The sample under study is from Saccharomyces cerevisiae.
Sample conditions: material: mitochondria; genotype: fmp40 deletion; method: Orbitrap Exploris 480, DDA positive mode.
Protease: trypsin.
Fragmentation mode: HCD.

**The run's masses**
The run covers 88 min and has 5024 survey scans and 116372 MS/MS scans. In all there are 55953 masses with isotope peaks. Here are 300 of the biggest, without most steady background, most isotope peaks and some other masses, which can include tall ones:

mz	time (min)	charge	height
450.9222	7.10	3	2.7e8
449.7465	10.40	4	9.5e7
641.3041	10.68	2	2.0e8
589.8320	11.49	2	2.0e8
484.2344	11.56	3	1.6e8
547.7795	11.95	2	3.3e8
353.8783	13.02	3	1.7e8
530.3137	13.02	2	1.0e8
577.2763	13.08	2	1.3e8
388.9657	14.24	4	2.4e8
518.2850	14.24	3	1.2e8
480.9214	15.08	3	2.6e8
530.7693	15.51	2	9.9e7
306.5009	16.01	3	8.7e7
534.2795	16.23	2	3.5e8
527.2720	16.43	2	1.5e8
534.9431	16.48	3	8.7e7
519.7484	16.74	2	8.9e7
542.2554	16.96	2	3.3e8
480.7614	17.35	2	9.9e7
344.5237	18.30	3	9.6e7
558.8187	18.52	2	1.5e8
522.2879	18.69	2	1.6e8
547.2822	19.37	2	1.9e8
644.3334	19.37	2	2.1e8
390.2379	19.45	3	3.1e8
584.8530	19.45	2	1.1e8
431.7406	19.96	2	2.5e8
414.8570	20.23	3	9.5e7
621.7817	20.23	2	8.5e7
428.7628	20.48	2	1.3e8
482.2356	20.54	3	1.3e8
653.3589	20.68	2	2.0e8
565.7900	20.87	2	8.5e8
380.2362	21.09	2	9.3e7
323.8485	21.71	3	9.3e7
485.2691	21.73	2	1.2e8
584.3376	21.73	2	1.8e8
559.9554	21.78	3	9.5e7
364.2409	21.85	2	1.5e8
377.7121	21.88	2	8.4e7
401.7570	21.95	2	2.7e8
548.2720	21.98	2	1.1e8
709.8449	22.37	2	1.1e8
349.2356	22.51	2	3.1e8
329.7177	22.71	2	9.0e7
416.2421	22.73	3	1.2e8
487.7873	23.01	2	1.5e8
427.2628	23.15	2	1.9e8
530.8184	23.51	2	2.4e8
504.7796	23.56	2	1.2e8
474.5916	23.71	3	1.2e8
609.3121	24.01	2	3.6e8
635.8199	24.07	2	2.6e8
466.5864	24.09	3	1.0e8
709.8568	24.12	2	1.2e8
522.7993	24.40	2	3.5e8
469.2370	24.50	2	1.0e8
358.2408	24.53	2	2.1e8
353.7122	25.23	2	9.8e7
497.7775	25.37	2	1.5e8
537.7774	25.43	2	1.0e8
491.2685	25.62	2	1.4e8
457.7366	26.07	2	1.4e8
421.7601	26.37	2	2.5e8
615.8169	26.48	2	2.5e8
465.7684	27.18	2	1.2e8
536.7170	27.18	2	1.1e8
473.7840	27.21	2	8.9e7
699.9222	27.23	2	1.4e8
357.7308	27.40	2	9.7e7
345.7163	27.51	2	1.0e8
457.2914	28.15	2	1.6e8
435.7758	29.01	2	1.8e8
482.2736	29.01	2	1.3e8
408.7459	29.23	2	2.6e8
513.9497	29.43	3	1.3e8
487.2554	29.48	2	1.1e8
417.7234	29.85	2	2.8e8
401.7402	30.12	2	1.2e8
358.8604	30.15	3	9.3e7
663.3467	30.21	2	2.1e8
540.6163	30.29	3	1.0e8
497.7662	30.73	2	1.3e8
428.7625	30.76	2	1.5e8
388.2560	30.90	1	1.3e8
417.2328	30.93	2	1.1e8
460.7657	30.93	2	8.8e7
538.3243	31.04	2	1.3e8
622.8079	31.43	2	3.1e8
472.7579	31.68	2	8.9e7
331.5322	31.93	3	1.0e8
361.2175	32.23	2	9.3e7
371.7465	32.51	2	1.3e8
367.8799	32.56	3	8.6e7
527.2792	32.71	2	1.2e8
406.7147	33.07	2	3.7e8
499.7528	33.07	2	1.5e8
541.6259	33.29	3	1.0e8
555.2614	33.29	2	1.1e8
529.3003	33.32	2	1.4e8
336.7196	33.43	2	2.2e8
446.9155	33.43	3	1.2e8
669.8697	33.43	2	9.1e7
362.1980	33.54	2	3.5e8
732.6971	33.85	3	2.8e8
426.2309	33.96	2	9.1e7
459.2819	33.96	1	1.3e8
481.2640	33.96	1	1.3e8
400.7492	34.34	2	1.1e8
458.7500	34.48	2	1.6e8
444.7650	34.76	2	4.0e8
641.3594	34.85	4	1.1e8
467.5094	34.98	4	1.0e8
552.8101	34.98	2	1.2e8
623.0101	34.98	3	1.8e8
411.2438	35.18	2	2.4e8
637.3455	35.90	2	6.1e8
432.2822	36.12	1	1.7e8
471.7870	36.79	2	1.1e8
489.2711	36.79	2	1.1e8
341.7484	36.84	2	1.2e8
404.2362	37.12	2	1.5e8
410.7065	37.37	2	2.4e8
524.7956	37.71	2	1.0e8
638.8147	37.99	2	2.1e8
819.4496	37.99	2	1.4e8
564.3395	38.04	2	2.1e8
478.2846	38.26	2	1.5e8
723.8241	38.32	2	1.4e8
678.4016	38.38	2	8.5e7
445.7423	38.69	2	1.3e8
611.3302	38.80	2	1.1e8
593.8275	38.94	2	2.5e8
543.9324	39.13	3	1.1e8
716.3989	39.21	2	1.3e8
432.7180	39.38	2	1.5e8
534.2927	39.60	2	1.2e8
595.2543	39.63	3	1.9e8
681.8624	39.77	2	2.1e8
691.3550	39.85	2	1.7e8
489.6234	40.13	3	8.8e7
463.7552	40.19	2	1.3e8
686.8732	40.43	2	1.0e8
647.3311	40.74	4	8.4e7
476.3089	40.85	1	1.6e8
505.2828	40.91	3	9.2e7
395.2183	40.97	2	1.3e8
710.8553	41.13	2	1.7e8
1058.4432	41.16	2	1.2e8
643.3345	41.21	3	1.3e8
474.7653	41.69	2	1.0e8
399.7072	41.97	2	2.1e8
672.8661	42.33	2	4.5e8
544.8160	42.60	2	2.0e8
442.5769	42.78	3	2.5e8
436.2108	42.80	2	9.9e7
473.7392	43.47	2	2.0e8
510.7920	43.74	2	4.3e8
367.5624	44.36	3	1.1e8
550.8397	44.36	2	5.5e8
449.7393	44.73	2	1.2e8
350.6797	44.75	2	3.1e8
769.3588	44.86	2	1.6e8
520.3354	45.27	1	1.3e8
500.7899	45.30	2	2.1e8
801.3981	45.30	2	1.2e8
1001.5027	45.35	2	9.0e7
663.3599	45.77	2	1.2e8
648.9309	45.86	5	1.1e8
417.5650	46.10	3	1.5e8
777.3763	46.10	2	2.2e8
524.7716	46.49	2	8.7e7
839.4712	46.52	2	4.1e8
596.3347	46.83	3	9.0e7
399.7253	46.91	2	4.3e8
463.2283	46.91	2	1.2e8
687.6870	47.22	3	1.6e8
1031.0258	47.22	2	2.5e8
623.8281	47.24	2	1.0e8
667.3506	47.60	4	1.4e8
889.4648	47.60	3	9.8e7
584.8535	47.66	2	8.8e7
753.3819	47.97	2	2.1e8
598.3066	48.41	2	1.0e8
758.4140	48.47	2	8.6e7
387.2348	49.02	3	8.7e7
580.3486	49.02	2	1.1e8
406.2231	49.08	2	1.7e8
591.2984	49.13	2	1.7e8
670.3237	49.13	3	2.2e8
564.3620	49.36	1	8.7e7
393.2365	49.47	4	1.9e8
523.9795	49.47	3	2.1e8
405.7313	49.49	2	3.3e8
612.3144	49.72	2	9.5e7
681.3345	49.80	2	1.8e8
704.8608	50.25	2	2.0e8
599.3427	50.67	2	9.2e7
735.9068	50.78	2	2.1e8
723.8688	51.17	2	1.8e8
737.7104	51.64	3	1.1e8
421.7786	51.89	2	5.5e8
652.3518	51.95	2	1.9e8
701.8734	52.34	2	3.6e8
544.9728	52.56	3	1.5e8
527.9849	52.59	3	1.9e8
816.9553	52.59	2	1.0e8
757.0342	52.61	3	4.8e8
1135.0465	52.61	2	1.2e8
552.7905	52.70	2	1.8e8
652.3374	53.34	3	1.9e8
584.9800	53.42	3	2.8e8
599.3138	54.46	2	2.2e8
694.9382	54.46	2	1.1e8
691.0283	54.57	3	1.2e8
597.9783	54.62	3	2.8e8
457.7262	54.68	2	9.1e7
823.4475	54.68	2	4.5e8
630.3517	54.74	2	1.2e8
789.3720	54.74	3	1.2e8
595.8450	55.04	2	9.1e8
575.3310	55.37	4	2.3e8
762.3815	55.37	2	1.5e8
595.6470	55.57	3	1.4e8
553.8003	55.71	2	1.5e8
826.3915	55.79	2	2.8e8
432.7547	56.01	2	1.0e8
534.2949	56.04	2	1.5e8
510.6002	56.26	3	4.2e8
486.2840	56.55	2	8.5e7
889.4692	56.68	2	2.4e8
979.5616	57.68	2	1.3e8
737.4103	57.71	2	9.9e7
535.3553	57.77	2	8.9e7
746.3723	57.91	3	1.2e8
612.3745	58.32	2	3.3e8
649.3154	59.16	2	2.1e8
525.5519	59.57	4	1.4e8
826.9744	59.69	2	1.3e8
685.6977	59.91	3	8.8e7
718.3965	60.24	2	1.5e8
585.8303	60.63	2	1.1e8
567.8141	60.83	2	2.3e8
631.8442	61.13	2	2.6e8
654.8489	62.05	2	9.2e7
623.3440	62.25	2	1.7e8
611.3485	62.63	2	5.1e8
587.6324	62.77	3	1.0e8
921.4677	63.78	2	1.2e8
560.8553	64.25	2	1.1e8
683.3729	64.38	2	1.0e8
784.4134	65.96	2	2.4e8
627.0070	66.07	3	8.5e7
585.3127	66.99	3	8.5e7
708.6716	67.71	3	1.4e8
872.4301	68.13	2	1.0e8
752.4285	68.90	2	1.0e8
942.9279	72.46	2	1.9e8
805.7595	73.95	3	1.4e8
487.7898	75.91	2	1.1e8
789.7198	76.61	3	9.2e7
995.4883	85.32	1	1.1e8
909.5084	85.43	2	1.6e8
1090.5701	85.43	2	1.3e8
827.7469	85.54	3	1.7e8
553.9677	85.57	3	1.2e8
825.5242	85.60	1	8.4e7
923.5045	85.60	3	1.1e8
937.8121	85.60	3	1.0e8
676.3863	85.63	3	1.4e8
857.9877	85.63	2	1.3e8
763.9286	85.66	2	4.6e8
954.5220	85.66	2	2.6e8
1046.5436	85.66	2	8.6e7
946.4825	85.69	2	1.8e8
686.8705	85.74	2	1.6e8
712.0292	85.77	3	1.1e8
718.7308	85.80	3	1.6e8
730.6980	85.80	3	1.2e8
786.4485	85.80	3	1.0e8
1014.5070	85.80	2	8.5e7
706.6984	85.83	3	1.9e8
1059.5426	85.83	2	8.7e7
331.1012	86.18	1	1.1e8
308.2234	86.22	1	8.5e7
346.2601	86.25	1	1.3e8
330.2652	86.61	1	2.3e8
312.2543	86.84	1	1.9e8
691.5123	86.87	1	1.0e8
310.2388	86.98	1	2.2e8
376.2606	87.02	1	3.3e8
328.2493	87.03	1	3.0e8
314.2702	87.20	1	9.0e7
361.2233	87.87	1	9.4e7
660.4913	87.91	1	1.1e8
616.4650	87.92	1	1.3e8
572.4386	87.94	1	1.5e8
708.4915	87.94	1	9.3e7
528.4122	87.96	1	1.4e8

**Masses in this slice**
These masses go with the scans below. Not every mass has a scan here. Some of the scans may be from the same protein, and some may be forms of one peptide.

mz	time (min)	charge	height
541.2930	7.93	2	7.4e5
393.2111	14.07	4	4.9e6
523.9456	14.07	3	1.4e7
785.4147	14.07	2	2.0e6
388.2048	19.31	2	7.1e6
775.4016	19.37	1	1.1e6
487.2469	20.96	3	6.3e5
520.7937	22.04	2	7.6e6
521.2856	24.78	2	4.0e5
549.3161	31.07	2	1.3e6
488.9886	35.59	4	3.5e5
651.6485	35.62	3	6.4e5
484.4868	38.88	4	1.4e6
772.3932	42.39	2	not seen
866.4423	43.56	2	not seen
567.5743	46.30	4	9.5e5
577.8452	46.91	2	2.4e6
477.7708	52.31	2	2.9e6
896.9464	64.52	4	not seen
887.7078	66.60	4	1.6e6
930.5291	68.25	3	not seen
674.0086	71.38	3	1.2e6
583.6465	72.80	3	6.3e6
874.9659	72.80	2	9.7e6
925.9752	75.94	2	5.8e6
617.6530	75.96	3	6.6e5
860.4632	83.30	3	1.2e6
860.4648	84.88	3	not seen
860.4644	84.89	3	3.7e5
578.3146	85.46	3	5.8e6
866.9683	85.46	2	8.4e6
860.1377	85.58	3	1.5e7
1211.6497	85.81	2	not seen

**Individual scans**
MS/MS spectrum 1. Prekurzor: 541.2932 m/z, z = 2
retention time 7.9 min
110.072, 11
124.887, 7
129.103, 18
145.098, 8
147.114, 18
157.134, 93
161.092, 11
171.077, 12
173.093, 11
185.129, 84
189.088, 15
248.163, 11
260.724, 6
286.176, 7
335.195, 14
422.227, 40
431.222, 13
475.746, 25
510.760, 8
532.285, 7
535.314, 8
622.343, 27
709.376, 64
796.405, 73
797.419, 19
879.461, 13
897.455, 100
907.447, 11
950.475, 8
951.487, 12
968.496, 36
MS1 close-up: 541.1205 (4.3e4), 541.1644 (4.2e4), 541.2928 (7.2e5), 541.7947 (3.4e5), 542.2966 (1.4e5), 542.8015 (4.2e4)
Candidate: LATSSSISSTK
Estimated confidence: 0.99
Peak annotations: 147.114 -> y1, 248.163 -> y2, 335.195 -> y3, 422.227 -> y4, 535.314 -> y5, 622.343 -> y6, 709.376 -> y7, 796.405 -> y8, 897.455 -> y9, 968.496 -> y10, 185.129 -> b2, 286.176 -> b3, 129.103 -> y1-H2O, 950.475 -> y10-H2O, 475.746 -> y10-H2O++, 157.134 -> a2, 532.285 -> prec-H2O++, 145.098 -> int AT-CO, 161.092 -> int TS-CO, 171.077 -> int TS-H2O, 173.093 -> int AT, 189.088 -> int TS

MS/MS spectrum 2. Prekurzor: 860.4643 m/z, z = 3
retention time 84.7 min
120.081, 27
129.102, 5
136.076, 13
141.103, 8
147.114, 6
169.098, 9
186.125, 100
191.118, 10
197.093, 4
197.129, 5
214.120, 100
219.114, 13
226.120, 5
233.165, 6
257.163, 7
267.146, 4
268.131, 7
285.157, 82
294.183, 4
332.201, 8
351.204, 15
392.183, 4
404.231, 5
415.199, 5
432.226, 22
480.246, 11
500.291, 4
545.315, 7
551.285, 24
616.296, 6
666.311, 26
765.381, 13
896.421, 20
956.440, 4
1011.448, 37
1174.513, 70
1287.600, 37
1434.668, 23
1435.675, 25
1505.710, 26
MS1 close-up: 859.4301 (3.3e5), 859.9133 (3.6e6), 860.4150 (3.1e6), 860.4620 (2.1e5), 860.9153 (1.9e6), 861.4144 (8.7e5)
Candidate: KEHEIIKMPHLIELDGLSVSYK
Estimated confidence: 0.35
Close rivals: FNGLLNILLGTGEEEKAYNILEK at M+1 (0.15)
The evidence is split between these peptides.
Peak annotations (best match): 147.114 -> y1, 129.102 -> y1-H2O, 136.076 -> imm. Y

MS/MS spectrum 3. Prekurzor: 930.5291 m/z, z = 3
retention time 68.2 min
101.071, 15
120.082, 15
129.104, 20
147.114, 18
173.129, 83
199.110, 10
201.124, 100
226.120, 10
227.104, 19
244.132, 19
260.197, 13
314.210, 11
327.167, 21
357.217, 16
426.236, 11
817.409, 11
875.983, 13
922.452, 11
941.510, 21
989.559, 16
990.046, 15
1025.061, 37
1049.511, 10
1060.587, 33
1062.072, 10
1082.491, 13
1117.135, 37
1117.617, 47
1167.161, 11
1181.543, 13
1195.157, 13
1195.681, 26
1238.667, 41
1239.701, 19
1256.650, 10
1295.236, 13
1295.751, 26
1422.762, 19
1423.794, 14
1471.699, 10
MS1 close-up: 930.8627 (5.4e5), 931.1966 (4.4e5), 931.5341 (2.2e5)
Candidate: TVISGVLAANLNLTPERVPNNDLQLK
Estimated confidence: 0.90
Peak annotations: 147.114 -> y1, 260.197 -> y2, 941.510 -> y8, 1422.762 -> y12, 875.983 -> y15++, 989.559 -> y17++, 1025.061 -> y18++, 1060.587 -> y19++, 1117.135 -> y20++, 1195.157 -> y22++, 1238.667 -> y23++, 1295.236 -> y24++, 201.124 -> b2, 314.210 -> b3, 129.104 -> y1-H2O, 173.129 -> a2, 199.110 -> int TP, 226.120 -> int SGV-H2O, 227.104 -> int PE, 244.132 -> int SGV, 357.217 -> int VISG, 426.236 -> int NLTP, 101.071 -> imm. Q

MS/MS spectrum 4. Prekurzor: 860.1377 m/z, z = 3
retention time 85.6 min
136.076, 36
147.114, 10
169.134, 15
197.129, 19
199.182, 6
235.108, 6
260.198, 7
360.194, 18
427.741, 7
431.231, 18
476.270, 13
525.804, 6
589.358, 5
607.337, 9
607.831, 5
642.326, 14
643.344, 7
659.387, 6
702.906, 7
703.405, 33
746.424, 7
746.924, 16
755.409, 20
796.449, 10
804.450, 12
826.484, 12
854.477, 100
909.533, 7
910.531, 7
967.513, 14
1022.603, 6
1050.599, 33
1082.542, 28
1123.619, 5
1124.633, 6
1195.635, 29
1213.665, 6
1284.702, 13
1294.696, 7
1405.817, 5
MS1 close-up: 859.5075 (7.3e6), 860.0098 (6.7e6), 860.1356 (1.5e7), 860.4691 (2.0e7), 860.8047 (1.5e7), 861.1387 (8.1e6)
Candidate: RQIEDLVPVYAVLDYTNSEIIK
Estimated confidence: 0.99
Peak annotations: 147.114 -> y1, 260.198 -> y2, 589.358 -> y5, 703.405 -> y6, 804.450 -> y7, 967.513 -> y8, 1082.542 -> y9, 1195.635 -> y10, 1294.696 -> y11, 642.326 -> b5, 755.409 -> b6, 854.477 -> b7, 427.741 -> b7++, 476.270 -> b8++, 1050.599 -> b9, 525.804 -> b9++, 1213.665 -> b10, 607.337 -> b10++, 1284.702 -> b11, 826.484 -> a7, 1022.603 -> a9, 169.134 -> int VP-CO, 197.129 -> int VP, 235.108 -> int YA, 360.194 -> int PVY, 431.231 -> int PVYA, 136.076 -> imm. Y

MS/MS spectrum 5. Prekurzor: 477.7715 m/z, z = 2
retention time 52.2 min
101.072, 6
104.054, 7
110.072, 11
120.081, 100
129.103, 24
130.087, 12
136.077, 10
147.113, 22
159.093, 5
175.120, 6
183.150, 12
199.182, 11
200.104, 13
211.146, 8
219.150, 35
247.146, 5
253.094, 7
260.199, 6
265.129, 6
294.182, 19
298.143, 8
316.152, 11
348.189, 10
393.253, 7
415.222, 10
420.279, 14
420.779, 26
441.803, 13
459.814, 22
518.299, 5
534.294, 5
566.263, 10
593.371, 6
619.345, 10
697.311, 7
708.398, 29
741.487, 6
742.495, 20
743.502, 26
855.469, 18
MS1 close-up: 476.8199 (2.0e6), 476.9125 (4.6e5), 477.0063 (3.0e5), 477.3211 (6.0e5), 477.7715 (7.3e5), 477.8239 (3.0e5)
Candidate: VFN[+0.9840]SLVFK
Estimated confidence: 0.99
Peak annotations: 147.113 -> y1, 294.182 -> y2, 393.253 -> y3, 593.371 -> y5, 708.398 -> y6, 855.469 -> y7, 247.146 -> b2, 129.103 -> y1-H2O, 130.087 -> y1-NH3, 219.150 -> a2, 298.143 -> int N[+0.9840]SL-H2O, 316.152 -> int N[+0.9840]SL, 415.222 -> int N[+0.9840]SLV, 120.081 -> imm. F

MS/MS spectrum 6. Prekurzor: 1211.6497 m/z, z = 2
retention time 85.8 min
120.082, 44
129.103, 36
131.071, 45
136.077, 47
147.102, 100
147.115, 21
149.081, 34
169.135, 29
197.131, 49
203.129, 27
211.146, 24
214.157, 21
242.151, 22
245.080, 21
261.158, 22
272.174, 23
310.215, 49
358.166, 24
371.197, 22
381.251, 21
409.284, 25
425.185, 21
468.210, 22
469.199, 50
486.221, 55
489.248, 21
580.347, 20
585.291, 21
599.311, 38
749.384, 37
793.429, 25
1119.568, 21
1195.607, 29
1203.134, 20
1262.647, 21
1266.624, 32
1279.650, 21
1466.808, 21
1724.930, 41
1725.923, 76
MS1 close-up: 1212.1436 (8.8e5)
Against scan 4, this peptide measures about 156.11 Da lighter. The peaks in common include scan 4's y1. Shifted by that mass: that scan's b5 to 486.221 (b4 here), b6 to 599.311 (b5 here).
Candidate: QIEDLVPVYAVLDYTNSEIIK
Estimated confidence: 0.90
Peak annotations: 147.115 -> y1, 1724.930 -> y15, 242.151 -> b2, 371.197 -> b3, 486.221 -> b4, 599.311 -> b5, 129.103 -> y1-H2O, 468.210 -> b4-H2O, 469.199 -> b4-NH3, 214.157 -> a2, 1203.134 -> prec-NH3++, 310.215 -> int LVP, 358.166 -> int IED, 409.284 -> int LVPV, 136.077 -> imm. Y, 1725.923 -> y15 isotope

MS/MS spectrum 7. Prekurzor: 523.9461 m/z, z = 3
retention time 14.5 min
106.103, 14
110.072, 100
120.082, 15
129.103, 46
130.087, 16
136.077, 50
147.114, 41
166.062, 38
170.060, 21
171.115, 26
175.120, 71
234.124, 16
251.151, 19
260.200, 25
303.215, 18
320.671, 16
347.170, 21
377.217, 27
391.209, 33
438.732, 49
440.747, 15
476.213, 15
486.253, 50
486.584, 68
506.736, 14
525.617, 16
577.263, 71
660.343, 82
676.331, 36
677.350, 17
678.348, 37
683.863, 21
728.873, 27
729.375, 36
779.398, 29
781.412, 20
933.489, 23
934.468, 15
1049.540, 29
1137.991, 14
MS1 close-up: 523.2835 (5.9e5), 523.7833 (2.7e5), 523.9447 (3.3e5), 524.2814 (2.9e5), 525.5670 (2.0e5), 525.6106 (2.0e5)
Candidate: IHNRPYLVTEGDR
Estimated confidence: 0.99
Peak annotations: 175.120 -> y1, 347.170 -> y3, 476.213 -> y4, 577.263 -> y5, 676.331 -> y6, 1049.540 -> y9, 660.343 -> y11++, 728.873 -> y12++, 486.253 -> y12+++, 251.151 -> b2, 781.412 -> b6, 391.209 -> b6++, 934.468 -> y8-H2O, 110.072 -> imm. H, 136.077 -> imm. Y, 486.584 -> y12+++ isotope, 729.375 -> y12++ isotope

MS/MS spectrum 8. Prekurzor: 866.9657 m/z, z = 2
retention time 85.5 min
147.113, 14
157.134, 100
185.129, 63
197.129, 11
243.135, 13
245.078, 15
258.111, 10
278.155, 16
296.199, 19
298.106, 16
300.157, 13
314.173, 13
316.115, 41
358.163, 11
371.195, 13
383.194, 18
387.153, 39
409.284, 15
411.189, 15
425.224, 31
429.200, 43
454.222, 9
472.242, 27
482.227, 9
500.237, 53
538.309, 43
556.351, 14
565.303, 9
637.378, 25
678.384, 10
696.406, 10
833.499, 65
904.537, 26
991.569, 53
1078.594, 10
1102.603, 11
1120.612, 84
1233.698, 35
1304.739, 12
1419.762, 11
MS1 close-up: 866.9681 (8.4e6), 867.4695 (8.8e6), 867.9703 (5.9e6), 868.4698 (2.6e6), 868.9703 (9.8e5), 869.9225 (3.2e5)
Candidate: AIEDAIESAPVVLFMK
Estimated confidence: 0.99
Peak annotations: 147.113 -> y1, 278.155 -> y2, 425.224 -> y3, 538.309 -> y4, 637.378 -> y5, 833.499 -> y7, 904.537 -> y8, 991.569 -> y9, 1120.612 -> y10, 1233.698 -> y11, 1304.739 -> y12, 1419.762 -> y13, 185.129 -> b2, 314.173 -> b3, 429.200 -> b4, 500.237 -> b5, 1102.603 -> y10-H2O, 411.189 -> b4-H2O, 482.227 -> b5-H2O, 157.134 -> a2, 472.242 -> a5, 197.129 -> int PV, 243.135 -> int IE, 245.078 -> int ED, 296.199 -> int PVV, 298.106 -> int EDA-H2O, 300.157 -> int DAI, 316.115 -> int EDA, 358.163 -> int IED, 409.284 -> int PVVL, 556.351 -> int PVVLF

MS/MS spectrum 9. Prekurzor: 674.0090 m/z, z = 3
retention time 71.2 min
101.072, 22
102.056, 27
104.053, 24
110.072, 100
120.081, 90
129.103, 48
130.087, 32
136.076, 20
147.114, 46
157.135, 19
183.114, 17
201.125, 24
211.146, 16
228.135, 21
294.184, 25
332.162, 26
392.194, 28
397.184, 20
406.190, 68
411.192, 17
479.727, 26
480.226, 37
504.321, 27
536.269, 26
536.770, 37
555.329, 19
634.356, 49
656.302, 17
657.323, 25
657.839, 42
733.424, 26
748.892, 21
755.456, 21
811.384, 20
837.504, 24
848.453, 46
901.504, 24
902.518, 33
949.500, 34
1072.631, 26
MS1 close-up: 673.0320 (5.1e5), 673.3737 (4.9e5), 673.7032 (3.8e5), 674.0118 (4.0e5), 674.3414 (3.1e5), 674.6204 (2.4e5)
Candidate: QAEVGDILNMTDVTTLGSR
Estimated confidence: 0.60
Peak annotations: 634.356 -> y6, 733.424 -> y7, 848.453 -> y8, 949.500 -> y9, 411.192 -> b4-NH3, 101.072 -> a1, 102.056 -> imm. E, 104.053 -> imm. M

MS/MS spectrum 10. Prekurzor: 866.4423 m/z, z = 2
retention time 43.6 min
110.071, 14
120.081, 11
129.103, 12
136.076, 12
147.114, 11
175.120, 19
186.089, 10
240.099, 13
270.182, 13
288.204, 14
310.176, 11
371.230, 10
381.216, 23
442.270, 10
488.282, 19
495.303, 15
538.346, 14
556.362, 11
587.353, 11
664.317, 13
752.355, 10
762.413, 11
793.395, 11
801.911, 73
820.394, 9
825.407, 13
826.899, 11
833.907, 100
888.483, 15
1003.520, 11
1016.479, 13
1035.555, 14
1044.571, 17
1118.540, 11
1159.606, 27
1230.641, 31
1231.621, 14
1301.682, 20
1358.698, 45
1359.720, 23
Candidate: STNAGAADSQELVAEIR
Estimated confidence: 0.90
Peak annotations: 175.120 -> y1, 288.204 -> y2, 488.282 -> y4, 587.353 -> y5, 1044.571 -> y9, 1159.606 -> y10, 1230.641 -> y11, 1301.682 -> y12, 1358.698 -> y13

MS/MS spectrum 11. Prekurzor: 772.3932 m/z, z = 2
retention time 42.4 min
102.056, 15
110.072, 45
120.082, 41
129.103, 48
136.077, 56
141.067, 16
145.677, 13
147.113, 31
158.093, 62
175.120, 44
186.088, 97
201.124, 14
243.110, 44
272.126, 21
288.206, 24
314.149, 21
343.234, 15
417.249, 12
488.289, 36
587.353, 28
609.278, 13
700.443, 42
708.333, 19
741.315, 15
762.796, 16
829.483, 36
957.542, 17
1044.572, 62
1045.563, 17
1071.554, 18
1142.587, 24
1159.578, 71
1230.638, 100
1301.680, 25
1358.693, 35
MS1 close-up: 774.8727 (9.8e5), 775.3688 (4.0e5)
Compared with scan 10, the neutral mass is about 188.10 Da lighter. Shared peaks include that scan's y1, y2, y4, y5, y9, y11, y12 and y13.
Candidate: NAGAADSQELVAEIR
Estimated confidence: 0.99
Peak annotations: 175.120 -> y1, 288.206 -> y2, 417.249 -> y3, 488.289 -> y4, 587.353 -> y5, 700.443 -> y6, 829.483 -> y7, 957.542 -> y8, 1044.572 -> y9, 1230.638 -> y11, 1301.680 -> y12, 1358.693 -> y13, 186.088 -> b2, 243.110 -> b3, 314.149 -> b4, 1142.587 -> y10-NH3, 158.093 -> a2, 102.056 -> imm. E

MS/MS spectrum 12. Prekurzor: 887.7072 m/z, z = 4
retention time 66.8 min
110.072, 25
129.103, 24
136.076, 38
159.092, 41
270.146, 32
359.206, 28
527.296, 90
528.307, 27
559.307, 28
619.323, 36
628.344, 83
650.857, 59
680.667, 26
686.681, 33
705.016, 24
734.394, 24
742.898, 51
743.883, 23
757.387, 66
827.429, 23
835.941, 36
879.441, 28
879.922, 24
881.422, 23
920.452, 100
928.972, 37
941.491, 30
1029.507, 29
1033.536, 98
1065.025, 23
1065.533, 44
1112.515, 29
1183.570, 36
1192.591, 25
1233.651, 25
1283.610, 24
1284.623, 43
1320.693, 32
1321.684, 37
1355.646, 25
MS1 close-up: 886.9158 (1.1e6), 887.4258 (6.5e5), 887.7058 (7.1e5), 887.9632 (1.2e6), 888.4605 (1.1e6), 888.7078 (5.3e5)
Candidate: HATRPPLPTLDTPSWN[+0.9840]ANSAVSSIIYETPAPSR
Estimated confidence: 0.80
Peak annotations: 359.206 -> y3, 527.296 -> y5, 628.344 -> y6, 757.387 -> y7, 920.452 -> y8, 1033.536 -> y9, 1233.651 -> y11, 1320.693 -> y12, 650.857 -> b12++, 742.898 -> b14++, 835.941 -> b15++, 928.972 -> b17++, 1029.507 -> b19++, 686.681 -> b19+++, 1065.025 -> b20++, 827.429 -> b15-NH3++, 1192.591 -> b23-H2O++, 270.146 -> int TPA, 110.072 -> imm. H, 136.076 -> imm. Y, 159.092 -> imm. W, 1065.533 -> b20++ isotope

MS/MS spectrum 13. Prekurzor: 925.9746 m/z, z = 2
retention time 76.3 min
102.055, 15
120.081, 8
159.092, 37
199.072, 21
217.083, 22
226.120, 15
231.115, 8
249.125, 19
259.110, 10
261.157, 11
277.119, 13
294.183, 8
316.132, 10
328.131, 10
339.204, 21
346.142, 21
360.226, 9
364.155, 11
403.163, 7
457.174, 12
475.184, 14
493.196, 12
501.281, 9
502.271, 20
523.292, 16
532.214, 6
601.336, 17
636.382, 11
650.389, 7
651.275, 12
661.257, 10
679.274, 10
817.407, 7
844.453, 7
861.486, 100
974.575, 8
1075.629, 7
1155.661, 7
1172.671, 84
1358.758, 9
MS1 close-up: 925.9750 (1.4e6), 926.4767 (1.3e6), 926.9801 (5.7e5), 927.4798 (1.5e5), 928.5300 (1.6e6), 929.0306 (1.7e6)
Candidate: EFSEWPTIPQLYVNK
Estimated confidence: 0.99
Peak annotations: 261.157 -> y2, 360.226 -> y3, 523.292 -> y4, 636.382 -> y5, 861.486 -> y7, 974.575 -> y8, 1075.629 -> y9, 1172.671 -> y10, 1358.758 -> y11, 277.119 -> b2, 364.155 -> b3, 493.196 -> b4, 679.274 -> b5, 844.453 -> y7-NH3, 1155.661 -> y10-NH3, 259.110 -> b2-H2O, 346.142 -> b3-H2O, 475.184 -> b4-H2O, 661.257 -> b5-H2O, 102.055 -> a1, 249.125 -> a2, 199.072 -> int SE-H2O, 217.083 -> int SE, 226.120 -> int PQ, 316.132 -> int EW, 339.204 -> int IPQ, 403.163 -> int SEW, 502.271 -> int PQLY, 601.336 -> int PQLYV, 650.389 -> int PTIPQL, 120.081 -> imm. F, 159.092 -> imm. W

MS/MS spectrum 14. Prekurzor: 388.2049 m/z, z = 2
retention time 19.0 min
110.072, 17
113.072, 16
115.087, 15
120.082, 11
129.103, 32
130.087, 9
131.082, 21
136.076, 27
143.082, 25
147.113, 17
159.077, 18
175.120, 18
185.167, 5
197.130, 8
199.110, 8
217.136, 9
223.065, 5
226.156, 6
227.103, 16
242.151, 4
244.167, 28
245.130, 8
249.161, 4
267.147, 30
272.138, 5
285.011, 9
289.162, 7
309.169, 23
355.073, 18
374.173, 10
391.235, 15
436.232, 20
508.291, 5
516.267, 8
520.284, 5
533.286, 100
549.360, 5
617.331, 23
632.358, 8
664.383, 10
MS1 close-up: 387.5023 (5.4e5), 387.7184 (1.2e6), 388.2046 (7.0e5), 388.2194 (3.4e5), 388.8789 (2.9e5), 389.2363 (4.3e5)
Candidate: GTPEFPK
Estimated confidence: 0.99
Peak annotations: 147.113 -> y1, 244.167 -> y2, 391.235 -> y3, 617.331 -> y5, 309.169 -> y5++, 159.077 -> b2, 129.103 -> y1-H2O, 130.087 -> y1-NH3, 226.156 -> y2-H2O, 131.082 -> a2, 374.173 -> int PEF, 120.082 -> imm. F
Looks chimeric with: AAVPFNR (2+), giving 143.082 -> b2, 175.120 -> y1, 242.151 -> b3, 289.162 -> y2, 436.232 -> y3, 533.286 -> y4, 632.358 -> y5

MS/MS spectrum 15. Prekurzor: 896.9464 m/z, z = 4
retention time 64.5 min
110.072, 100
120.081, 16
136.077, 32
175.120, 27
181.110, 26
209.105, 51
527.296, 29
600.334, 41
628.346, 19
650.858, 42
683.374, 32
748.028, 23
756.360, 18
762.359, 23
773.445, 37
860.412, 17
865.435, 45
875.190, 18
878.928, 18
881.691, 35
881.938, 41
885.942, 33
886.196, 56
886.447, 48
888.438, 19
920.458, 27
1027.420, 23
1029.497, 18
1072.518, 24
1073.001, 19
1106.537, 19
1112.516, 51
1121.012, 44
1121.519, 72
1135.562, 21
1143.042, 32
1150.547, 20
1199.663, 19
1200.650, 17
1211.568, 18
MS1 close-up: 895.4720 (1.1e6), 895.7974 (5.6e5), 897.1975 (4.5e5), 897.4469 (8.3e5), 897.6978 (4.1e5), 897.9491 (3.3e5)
Candidate: unassigned

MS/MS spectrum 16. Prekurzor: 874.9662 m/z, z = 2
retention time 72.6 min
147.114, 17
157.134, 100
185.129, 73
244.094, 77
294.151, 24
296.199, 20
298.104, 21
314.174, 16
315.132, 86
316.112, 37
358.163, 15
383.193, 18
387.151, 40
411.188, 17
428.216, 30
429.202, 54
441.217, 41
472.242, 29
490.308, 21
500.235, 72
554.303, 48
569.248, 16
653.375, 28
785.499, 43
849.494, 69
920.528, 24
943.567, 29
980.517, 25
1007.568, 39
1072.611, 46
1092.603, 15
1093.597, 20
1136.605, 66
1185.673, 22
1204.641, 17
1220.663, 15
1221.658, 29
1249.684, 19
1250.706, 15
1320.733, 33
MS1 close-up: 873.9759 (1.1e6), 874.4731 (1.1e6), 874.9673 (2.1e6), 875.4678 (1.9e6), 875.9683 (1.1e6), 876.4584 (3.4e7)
Relative to scan 8, the neutral mass is about 16.00 Da heavier. Shared peaks include that scan's b2, b3, b4, b5 and y1. Moved by the same mass: scan 8's y2 to 294.151, y3 to 441.217, y4 to 554.303, y5 to 653.375, y7 to 849.494.
Candidate: AIEDAIESAPVVLFM[+15.9949]K
Estimated confidence: 0.99
Peak annotations: 147.114 -> y1, 294.151 -> y2, 441.217 -> y3, 554.303 -> y4, 653.375 -> y5, 849.494 -> y7, 920.528 -> y8, 1007.568 -> y9, 1136.605 -> y10, 1249.684 -> y11, 1320.733 -> y12, 185.129 -> b2, 314.174 -> b3, 429.202 -> b4, 500.235 -> b5, 490.308 -> y4-CH4SO, 785.499 -> y7-CH4SO, 943.567 -> y9-CH4SO, 1072.611 -> y10-CH4SO, 411.188 -> b4-H2O, 157.134 -> a2, 472.242 -> a5, 296.199 -> int PVV, 358.163 -> int IED
Looks chimeric with: NEALVQLTFQVDEIK (2+), giving 244.094 -> b2, 315.132 -> b3, 428.216 -> b4, 1092.603 -> y9, 1220.663 -> y10

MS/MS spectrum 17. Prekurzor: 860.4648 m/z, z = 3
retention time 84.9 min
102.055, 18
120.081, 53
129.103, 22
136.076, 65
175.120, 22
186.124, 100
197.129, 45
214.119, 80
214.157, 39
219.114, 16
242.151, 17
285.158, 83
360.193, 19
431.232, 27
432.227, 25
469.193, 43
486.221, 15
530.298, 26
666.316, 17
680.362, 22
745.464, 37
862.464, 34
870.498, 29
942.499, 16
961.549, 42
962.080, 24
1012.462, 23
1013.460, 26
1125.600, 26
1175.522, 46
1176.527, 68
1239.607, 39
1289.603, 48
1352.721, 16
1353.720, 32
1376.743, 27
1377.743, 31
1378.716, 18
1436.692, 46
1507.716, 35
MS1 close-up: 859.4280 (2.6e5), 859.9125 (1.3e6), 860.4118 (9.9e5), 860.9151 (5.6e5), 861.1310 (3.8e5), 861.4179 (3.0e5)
Candidate: QIEDLVPVYAVLDYTN[+0.9840]SEIIKR
Estimated confidence: 0.90
Peak annotations: 175.120 -> y1, 745.464 -> y6, 961.549 -> y8, 1352.721 -> y11, 242.151 -> b2, 486.221 -> b4, 469.193 -> b4-NH3, 680.362 -> b6-H2O, 214.157 -> a2, 360.193 -> int PVY, 431.232 -> int PVYA, 530.298 -> int PVYAV, 102.055 -> imm. E, 136.076 -> imm. Y

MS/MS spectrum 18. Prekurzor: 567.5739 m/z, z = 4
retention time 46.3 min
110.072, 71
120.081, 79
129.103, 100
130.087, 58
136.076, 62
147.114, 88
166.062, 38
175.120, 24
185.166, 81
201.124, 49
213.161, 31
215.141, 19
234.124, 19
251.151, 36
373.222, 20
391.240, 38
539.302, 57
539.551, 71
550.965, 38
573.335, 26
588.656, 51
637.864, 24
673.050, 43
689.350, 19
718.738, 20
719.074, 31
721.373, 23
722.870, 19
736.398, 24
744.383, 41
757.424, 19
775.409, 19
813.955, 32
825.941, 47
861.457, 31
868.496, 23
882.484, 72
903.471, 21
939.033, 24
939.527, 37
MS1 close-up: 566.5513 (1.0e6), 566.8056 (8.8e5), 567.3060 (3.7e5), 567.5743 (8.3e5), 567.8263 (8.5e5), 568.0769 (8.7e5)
Candidate: IHNRPYLVTEGDRVILPFK
Estimated confidence: 0.90
Peak annotations: 147.114 -> y1, 391.240 -> y3, 637.864 -> y11++, 673.050 -> y17+++, 718.738 -> y18+++, 251.151 -> b2, 825.941 -> b14++, 550.965 -> b14+++, 882.484 -> b15++, 588.656 -> b15+++, 939.033 -> b16++, 129.103 -> y1-H2O, 130.087 -> y1-NH3, 373.222 -> y3-H2O, 539.302 -> b9-NH3++, 689.350 -> b12-H2O++, 185.166 -> int LV-CO, 201.124 -> int VT, 213.161 -> int LV, 110.072 -> imm. H, 120.081 -> imm. F, 136.076 -> imm. Y, 719.074 -> y18+++ isotope, 939.527 -> b16++ isotope

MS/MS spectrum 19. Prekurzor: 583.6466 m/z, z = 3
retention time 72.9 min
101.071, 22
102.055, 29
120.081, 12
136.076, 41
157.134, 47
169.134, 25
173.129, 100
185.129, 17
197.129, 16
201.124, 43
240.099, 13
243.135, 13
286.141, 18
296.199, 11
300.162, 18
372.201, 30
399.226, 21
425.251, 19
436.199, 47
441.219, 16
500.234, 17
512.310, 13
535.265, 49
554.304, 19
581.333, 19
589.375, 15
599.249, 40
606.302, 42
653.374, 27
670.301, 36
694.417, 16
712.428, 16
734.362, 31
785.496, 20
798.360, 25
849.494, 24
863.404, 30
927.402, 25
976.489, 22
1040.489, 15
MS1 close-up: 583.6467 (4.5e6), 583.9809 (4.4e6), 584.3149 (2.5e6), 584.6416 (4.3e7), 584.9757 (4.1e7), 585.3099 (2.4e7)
Same neutral mass as scan 16, at another charge and at about the same time. Recurring here: scan 16's b2, b5, y3, y4, y5 and y7.
Candidate: AIEDAIESAPVVLFM[+15.9949]K
Estimated confidence: 0.90
Peak annotations: 441.219 -> y3, 554.304 -> y4, 653.374 -> y5, 849.494 -> y7, 425.251 -> y7++, 185.129 -> b2, 500.234 -> b5, 589.375 -> y5-CH4SO, 785.496 -> y7-CH4SO, 157.134 -> a2, 102.055 -> imm. E, 120.081 -> imm. F

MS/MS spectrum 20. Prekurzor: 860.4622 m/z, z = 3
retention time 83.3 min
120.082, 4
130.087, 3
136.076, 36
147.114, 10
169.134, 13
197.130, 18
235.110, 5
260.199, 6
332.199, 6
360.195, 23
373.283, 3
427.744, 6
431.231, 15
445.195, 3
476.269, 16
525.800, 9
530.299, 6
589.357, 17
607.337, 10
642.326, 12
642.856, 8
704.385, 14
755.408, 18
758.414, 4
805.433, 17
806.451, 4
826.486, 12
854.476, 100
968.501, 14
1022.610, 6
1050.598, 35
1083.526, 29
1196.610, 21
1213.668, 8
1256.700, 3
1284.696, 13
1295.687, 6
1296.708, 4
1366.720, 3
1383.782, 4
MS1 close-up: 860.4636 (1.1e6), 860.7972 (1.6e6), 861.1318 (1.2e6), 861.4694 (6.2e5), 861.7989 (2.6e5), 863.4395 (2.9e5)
Against scan 4, the neutral mass is about 0.97 Da heavier. The peaks in common include scan 4's b9, b9++, b10, b10++, b11, y1, y2 and y5. Shifted by that mass: that scan's y6 to 704.385, y7 to 805.433, y8 to 968.501, y9 to 1083.526, y10 to 1196.610.
Candidate: RQIEDLVPVYAVLDYTN[+0.9840]SEIIK
Estimated confidence: 0.99
Peak annotations: 147.114 -> y1, 260.199 -> y2, 373.283 -> y3, 589.357 -> y5, 704.385 -> y6, 805.433 -> y7, 968.501 -> y8, 1083.526 -> y9, 1196.610 -> y10, 1295.687 -> y11, 1366.720 -> y12, 642.326 -> b5, 755.408 -> b6, 854.476 -> b7, 427.744 -> b7++, 476.269 -> b8++, 1050.598 -> b9, 525.800 -> b9++, 1213.668 -> b10, 607.337 -> b10++, 1284.696 -> b11, 642.856 -> b11++, 1383.782 -> b12, 806.451 -> b14++, 130.087 -> y1-NH3, 826.486 -> a7, 1022.610 -> a9, 1256.700 -> a11, 169.134 -> int VP-CO, 197.130 -> int VP, 235.110 -> int YA, 360.195 -> int PVY, 431.231 -> int PVYA, 445.195 -> int N[+0.9840]SEI, 530.299 -> int PVYAV, 136.076 -> imm. Y

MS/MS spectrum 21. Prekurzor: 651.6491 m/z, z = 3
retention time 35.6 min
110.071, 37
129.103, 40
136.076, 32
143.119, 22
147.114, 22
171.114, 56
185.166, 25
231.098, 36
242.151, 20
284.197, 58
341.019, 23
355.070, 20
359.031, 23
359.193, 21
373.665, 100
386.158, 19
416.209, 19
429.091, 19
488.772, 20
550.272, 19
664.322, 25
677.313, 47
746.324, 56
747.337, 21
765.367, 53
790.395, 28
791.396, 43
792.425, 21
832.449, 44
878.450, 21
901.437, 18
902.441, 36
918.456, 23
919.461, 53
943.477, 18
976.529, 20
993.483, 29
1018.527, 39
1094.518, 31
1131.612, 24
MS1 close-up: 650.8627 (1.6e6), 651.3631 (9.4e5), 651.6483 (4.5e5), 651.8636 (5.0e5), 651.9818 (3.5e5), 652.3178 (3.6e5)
Candidate: HEHLNDITN[+0.9840]LTNNFGGR
Estimated confidence: 0.90
Peak annotations: 550.272 -> y5, 664.322 -> y6, 765.367 -> y7, 878.450 -> y8, 993.483 -> y9, 1094.518 -> y10, 746.324 -> b6, 373.665 -> b6++, 386.158 -> b3-H2O, 110.071 -> imm. H

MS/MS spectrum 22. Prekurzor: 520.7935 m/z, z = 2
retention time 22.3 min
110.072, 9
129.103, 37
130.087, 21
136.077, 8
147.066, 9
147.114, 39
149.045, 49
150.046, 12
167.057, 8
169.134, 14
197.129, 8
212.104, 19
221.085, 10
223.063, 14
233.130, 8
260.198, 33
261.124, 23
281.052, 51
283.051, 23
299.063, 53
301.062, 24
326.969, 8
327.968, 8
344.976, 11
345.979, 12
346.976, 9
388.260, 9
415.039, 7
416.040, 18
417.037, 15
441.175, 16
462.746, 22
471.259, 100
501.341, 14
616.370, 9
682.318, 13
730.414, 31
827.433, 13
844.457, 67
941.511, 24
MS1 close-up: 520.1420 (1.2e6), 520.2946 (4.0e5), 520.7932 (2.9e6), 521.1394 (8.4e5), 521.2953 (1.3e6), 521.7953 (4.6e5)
Relative to scan 3, this peptide measures about 1748.99 Da lighter. Shared peaks include scan 3's y1, y2 and y8.
Candidate: VPNNDLQLK
Estimated confidence: 0.99
Peak annotations: 147.114 -> y1, 260.198 -> y2, 388.260 -> y3, 501.341 -> y4, 616.370 -> y5, 730.414 -> y6, 844.457 -> y7, 941.511 -> y8, 471.259 -> y8++, 197.129 -> b2, 129.103 -> y1-H2O, 130.087 -> y1-NH3, 827.433 -> y7-NH3, 462.746 -> y8-NH3++, 169.134 -> a2, 212.104 -> int PN, 441.175 -> int PNND, 682.318 -> int PNNDLQ

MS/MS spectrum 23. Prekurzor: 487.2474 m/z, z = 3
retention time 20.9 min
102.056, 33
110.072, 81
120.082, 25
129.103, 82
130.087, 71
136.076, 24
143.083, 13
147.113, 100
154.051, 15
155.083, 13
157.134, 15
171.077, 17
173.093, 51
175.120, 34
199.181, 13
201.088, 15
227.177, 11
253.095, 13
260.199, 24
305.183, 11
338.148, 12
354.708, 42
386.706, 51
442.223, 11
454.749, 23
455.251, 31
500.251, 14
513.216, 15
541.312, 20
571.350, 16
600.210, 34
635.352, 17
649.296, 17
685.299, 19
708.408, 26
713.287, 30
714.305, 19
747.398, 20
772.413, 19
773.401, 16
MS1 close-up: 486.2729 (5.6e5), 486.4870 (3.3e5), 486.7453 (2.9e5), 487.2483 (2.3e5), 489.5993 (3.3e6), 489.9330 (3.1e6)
Candidate: SM[+15.9949]NTNELIHVSAK
Estimated confidence: 0.90
Peak annotations: 147.113 -> y1, 305.183 -> y3, 541.312 -> y5, 129.103 -> y1-H2O, 130.087 -> y1-NH3, 171.077 -> b2-CH4SO, 102.056 -> imm. E, 110.072 -> imm. H

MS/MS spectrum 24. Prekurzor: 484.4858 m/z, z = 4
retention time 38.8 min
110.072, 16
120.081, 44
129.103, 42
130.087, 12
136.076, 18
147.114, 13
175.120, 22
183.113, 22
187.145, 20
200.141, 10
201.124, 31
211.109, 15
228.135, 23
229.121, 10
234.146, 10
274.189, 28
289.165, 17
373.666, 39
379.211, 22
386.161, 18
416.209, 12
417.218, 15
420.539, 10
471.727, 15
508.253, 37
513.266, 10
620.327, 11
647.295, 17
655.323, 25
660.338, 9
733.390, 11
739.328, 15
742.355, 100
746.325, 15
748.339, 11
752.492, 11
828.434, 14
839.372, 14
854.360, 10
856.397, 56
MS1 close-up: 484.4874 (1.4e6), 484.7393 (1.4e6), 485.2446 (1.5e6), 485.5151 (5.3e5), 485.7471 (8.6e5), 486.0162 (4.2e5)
Candidate: HEHLNDITNLTNN[-17.0265]FGGR
Estimated confidence: 0.20
Close rivals: HEHLNDITNLTN[-17.0265]NFGGR (0.20)
The doubt is over which residue is modified.
Peak annotations (best match): 175.120 -> y1, 289.165 -> y3, 647.295 -> y6, 748.339 -> y7, 746.325 -> b6, 373.666 -> b6++, 386.161 -> b3-H2O, 471.727 -> b8-H2O++, 110.072 -> imm. H, 120.081 -> imm. F

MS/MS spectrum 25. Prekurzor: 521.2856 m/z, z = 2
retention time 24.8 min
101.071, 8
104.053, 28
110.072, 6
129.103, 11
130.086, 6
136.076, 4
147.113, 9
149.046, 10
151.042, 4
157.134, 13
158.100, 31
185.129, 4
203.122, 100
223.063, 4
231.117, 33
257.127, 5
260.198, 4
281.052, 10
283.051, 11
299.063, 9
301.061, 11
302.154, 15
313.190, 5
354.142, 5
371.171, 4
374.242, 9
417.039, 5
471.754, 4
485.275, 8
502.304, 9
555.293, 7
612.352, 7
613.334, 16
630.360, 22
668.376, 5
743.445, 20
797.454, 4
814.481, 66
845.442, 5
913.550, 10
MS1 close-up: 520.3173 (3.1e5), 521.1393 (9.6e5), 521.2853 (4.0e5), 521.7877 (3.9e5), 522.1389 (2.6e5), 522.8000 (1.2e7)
Candidate: VPNN[+0.9840]DLQLK
Estimated confidence: 0.40
Close rivals: VPN[+0.9840]NDLQLK (0.30)
The doubt is over which residue is modified.
Peak annotations (best match): 147.113 -> y1, 260.198 -> y2, 845.442 -> y7, 471.754 -> y8++, 129.103 -> y1-H2O, 130.086 -> y1-NH3, 101.071 -> imm. Q

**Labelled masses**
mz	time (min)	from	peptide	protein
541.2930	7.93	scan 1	LATSSSISSTK	MRPL49
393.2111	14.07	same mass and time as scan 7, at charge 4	IHNRPYLVTEGDR	MRPL49
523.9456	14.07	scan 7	IHNRPYLVTEGDR	MRPL49
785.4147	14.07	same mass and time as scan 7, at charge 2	IHNRPYLVTEGDR	MRPL49
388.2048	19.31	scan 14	GTPEFPK	GRX5
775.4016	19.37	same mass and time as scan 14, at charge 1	GTPEFPK	GRX5
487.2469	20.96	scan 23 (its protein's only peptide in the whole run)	SM[+15.9949]NTNELIHVSAK	PET20 (rests on one peptide)
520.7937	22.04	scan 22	VPNNDLQLK	RRF1
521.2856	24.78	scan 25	VPNN[+0.9840]DLQLK (only a guess)	RRF1, if the peptide is right
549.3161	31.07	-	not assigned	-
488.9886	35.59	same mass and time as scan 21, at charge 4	HEHLNDITN[+0.9840]LTNNFGGR	ILV6
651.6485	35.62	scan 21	HEHLNDITN[+0.9840]LTNNFGGR	ILV6
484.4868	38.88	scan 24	HEHLNDITNLTNN[-17.0265]FGGR (only a guess)	ILV6, if the peptide is right
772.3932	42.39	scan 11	NAGAADSQELVAEIR	ILV6
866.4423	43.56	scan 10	STNAGAADSQELVAEIR	ILV6
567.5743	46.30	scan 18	IHNRPYLVTEGDRVILPFK	MRPL49
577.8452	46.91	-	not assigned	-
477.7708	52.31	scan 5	VFN[+0.9840]SLVFK	RRF1
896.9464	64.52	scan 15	not assigned	-
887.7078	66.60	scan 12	HATRPPLPTLDTPSWN[+0.9840]ANSAVSSIIYETPAPSR (uncertain)	ILV6, if the peptide is right
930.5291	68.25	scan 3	TVISGVLAANLNLTPERVPNNDLQLK	RRF1
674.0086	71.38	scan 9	QAEVGDILNMTDVTTLGSR (uncertain)	MRPL49, if the peptide is right
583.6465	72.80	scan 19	AIEDAIESAPVVLFM[+15.9949]K	GRX5
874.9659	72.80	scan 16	AIEDAIESAPVVLFM[+15.9949]K	GRX5
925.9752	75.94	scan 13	EFSEWPTIPQLYVNK	GRX5
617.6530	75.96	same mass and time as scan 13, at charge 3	EFSEWPTIPQLYVNK	GRX5
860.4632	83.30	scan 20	RQIEDLVPVYAVLDYTN[+0.9840]SEIIK	ILV6
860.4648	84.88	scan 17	QIEDLVPVYAVLDYTN[+0.9840]SEIIKR	ILV6
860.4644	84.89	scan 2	KEHEIIKMPHLIELDGLSVSYK (only a guess)	-
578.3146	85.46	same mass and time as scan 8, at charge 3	AIEDAIESAPVVLFMK	GRX5
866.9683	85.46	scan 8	AIEDAIESAPVVLFMK	GRX5
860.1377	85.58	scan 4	RQIEDLVPVYAVLDYTNSEIIK	ILV6
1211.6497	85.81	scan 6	QIEDLVPVYAVLDYTNSEIIK	ILV6

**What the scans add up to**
- Scans 1, 7 and 18: 3 peptides of Large ribosomal subunit protein bL21m (MRPL49, P40858). These scans cover residues 28-38 and 61-79 of its 161 residues. Scan 9 may belong here too.
- Scans 3, 5 and 22: 3 peptides of Ribosome-recycling factor, mitochondrial (RRF1, P38771). These scans cover residues 82-89 and 120-145 of its 230 residues. Scan 25 may belong here too.
- Scans 4, 6, 10, 11, 17, 20 and 21: 6 peptides of Acetolactate synthase small subunit, mitochondrial (ILV6, P25605). These scans cover residues 137-159, 184-200 and 219-235 of its 309 residues. Scans 12 and 24 may belong here too.
- Scans 8, 13, 14, 16 and 19: 3 peptides of Monothiol glutaredoxin-5, mitochondrial (GRX5, Q02784). These scans cover residues 37-59 and 97-111 of its 150 residues.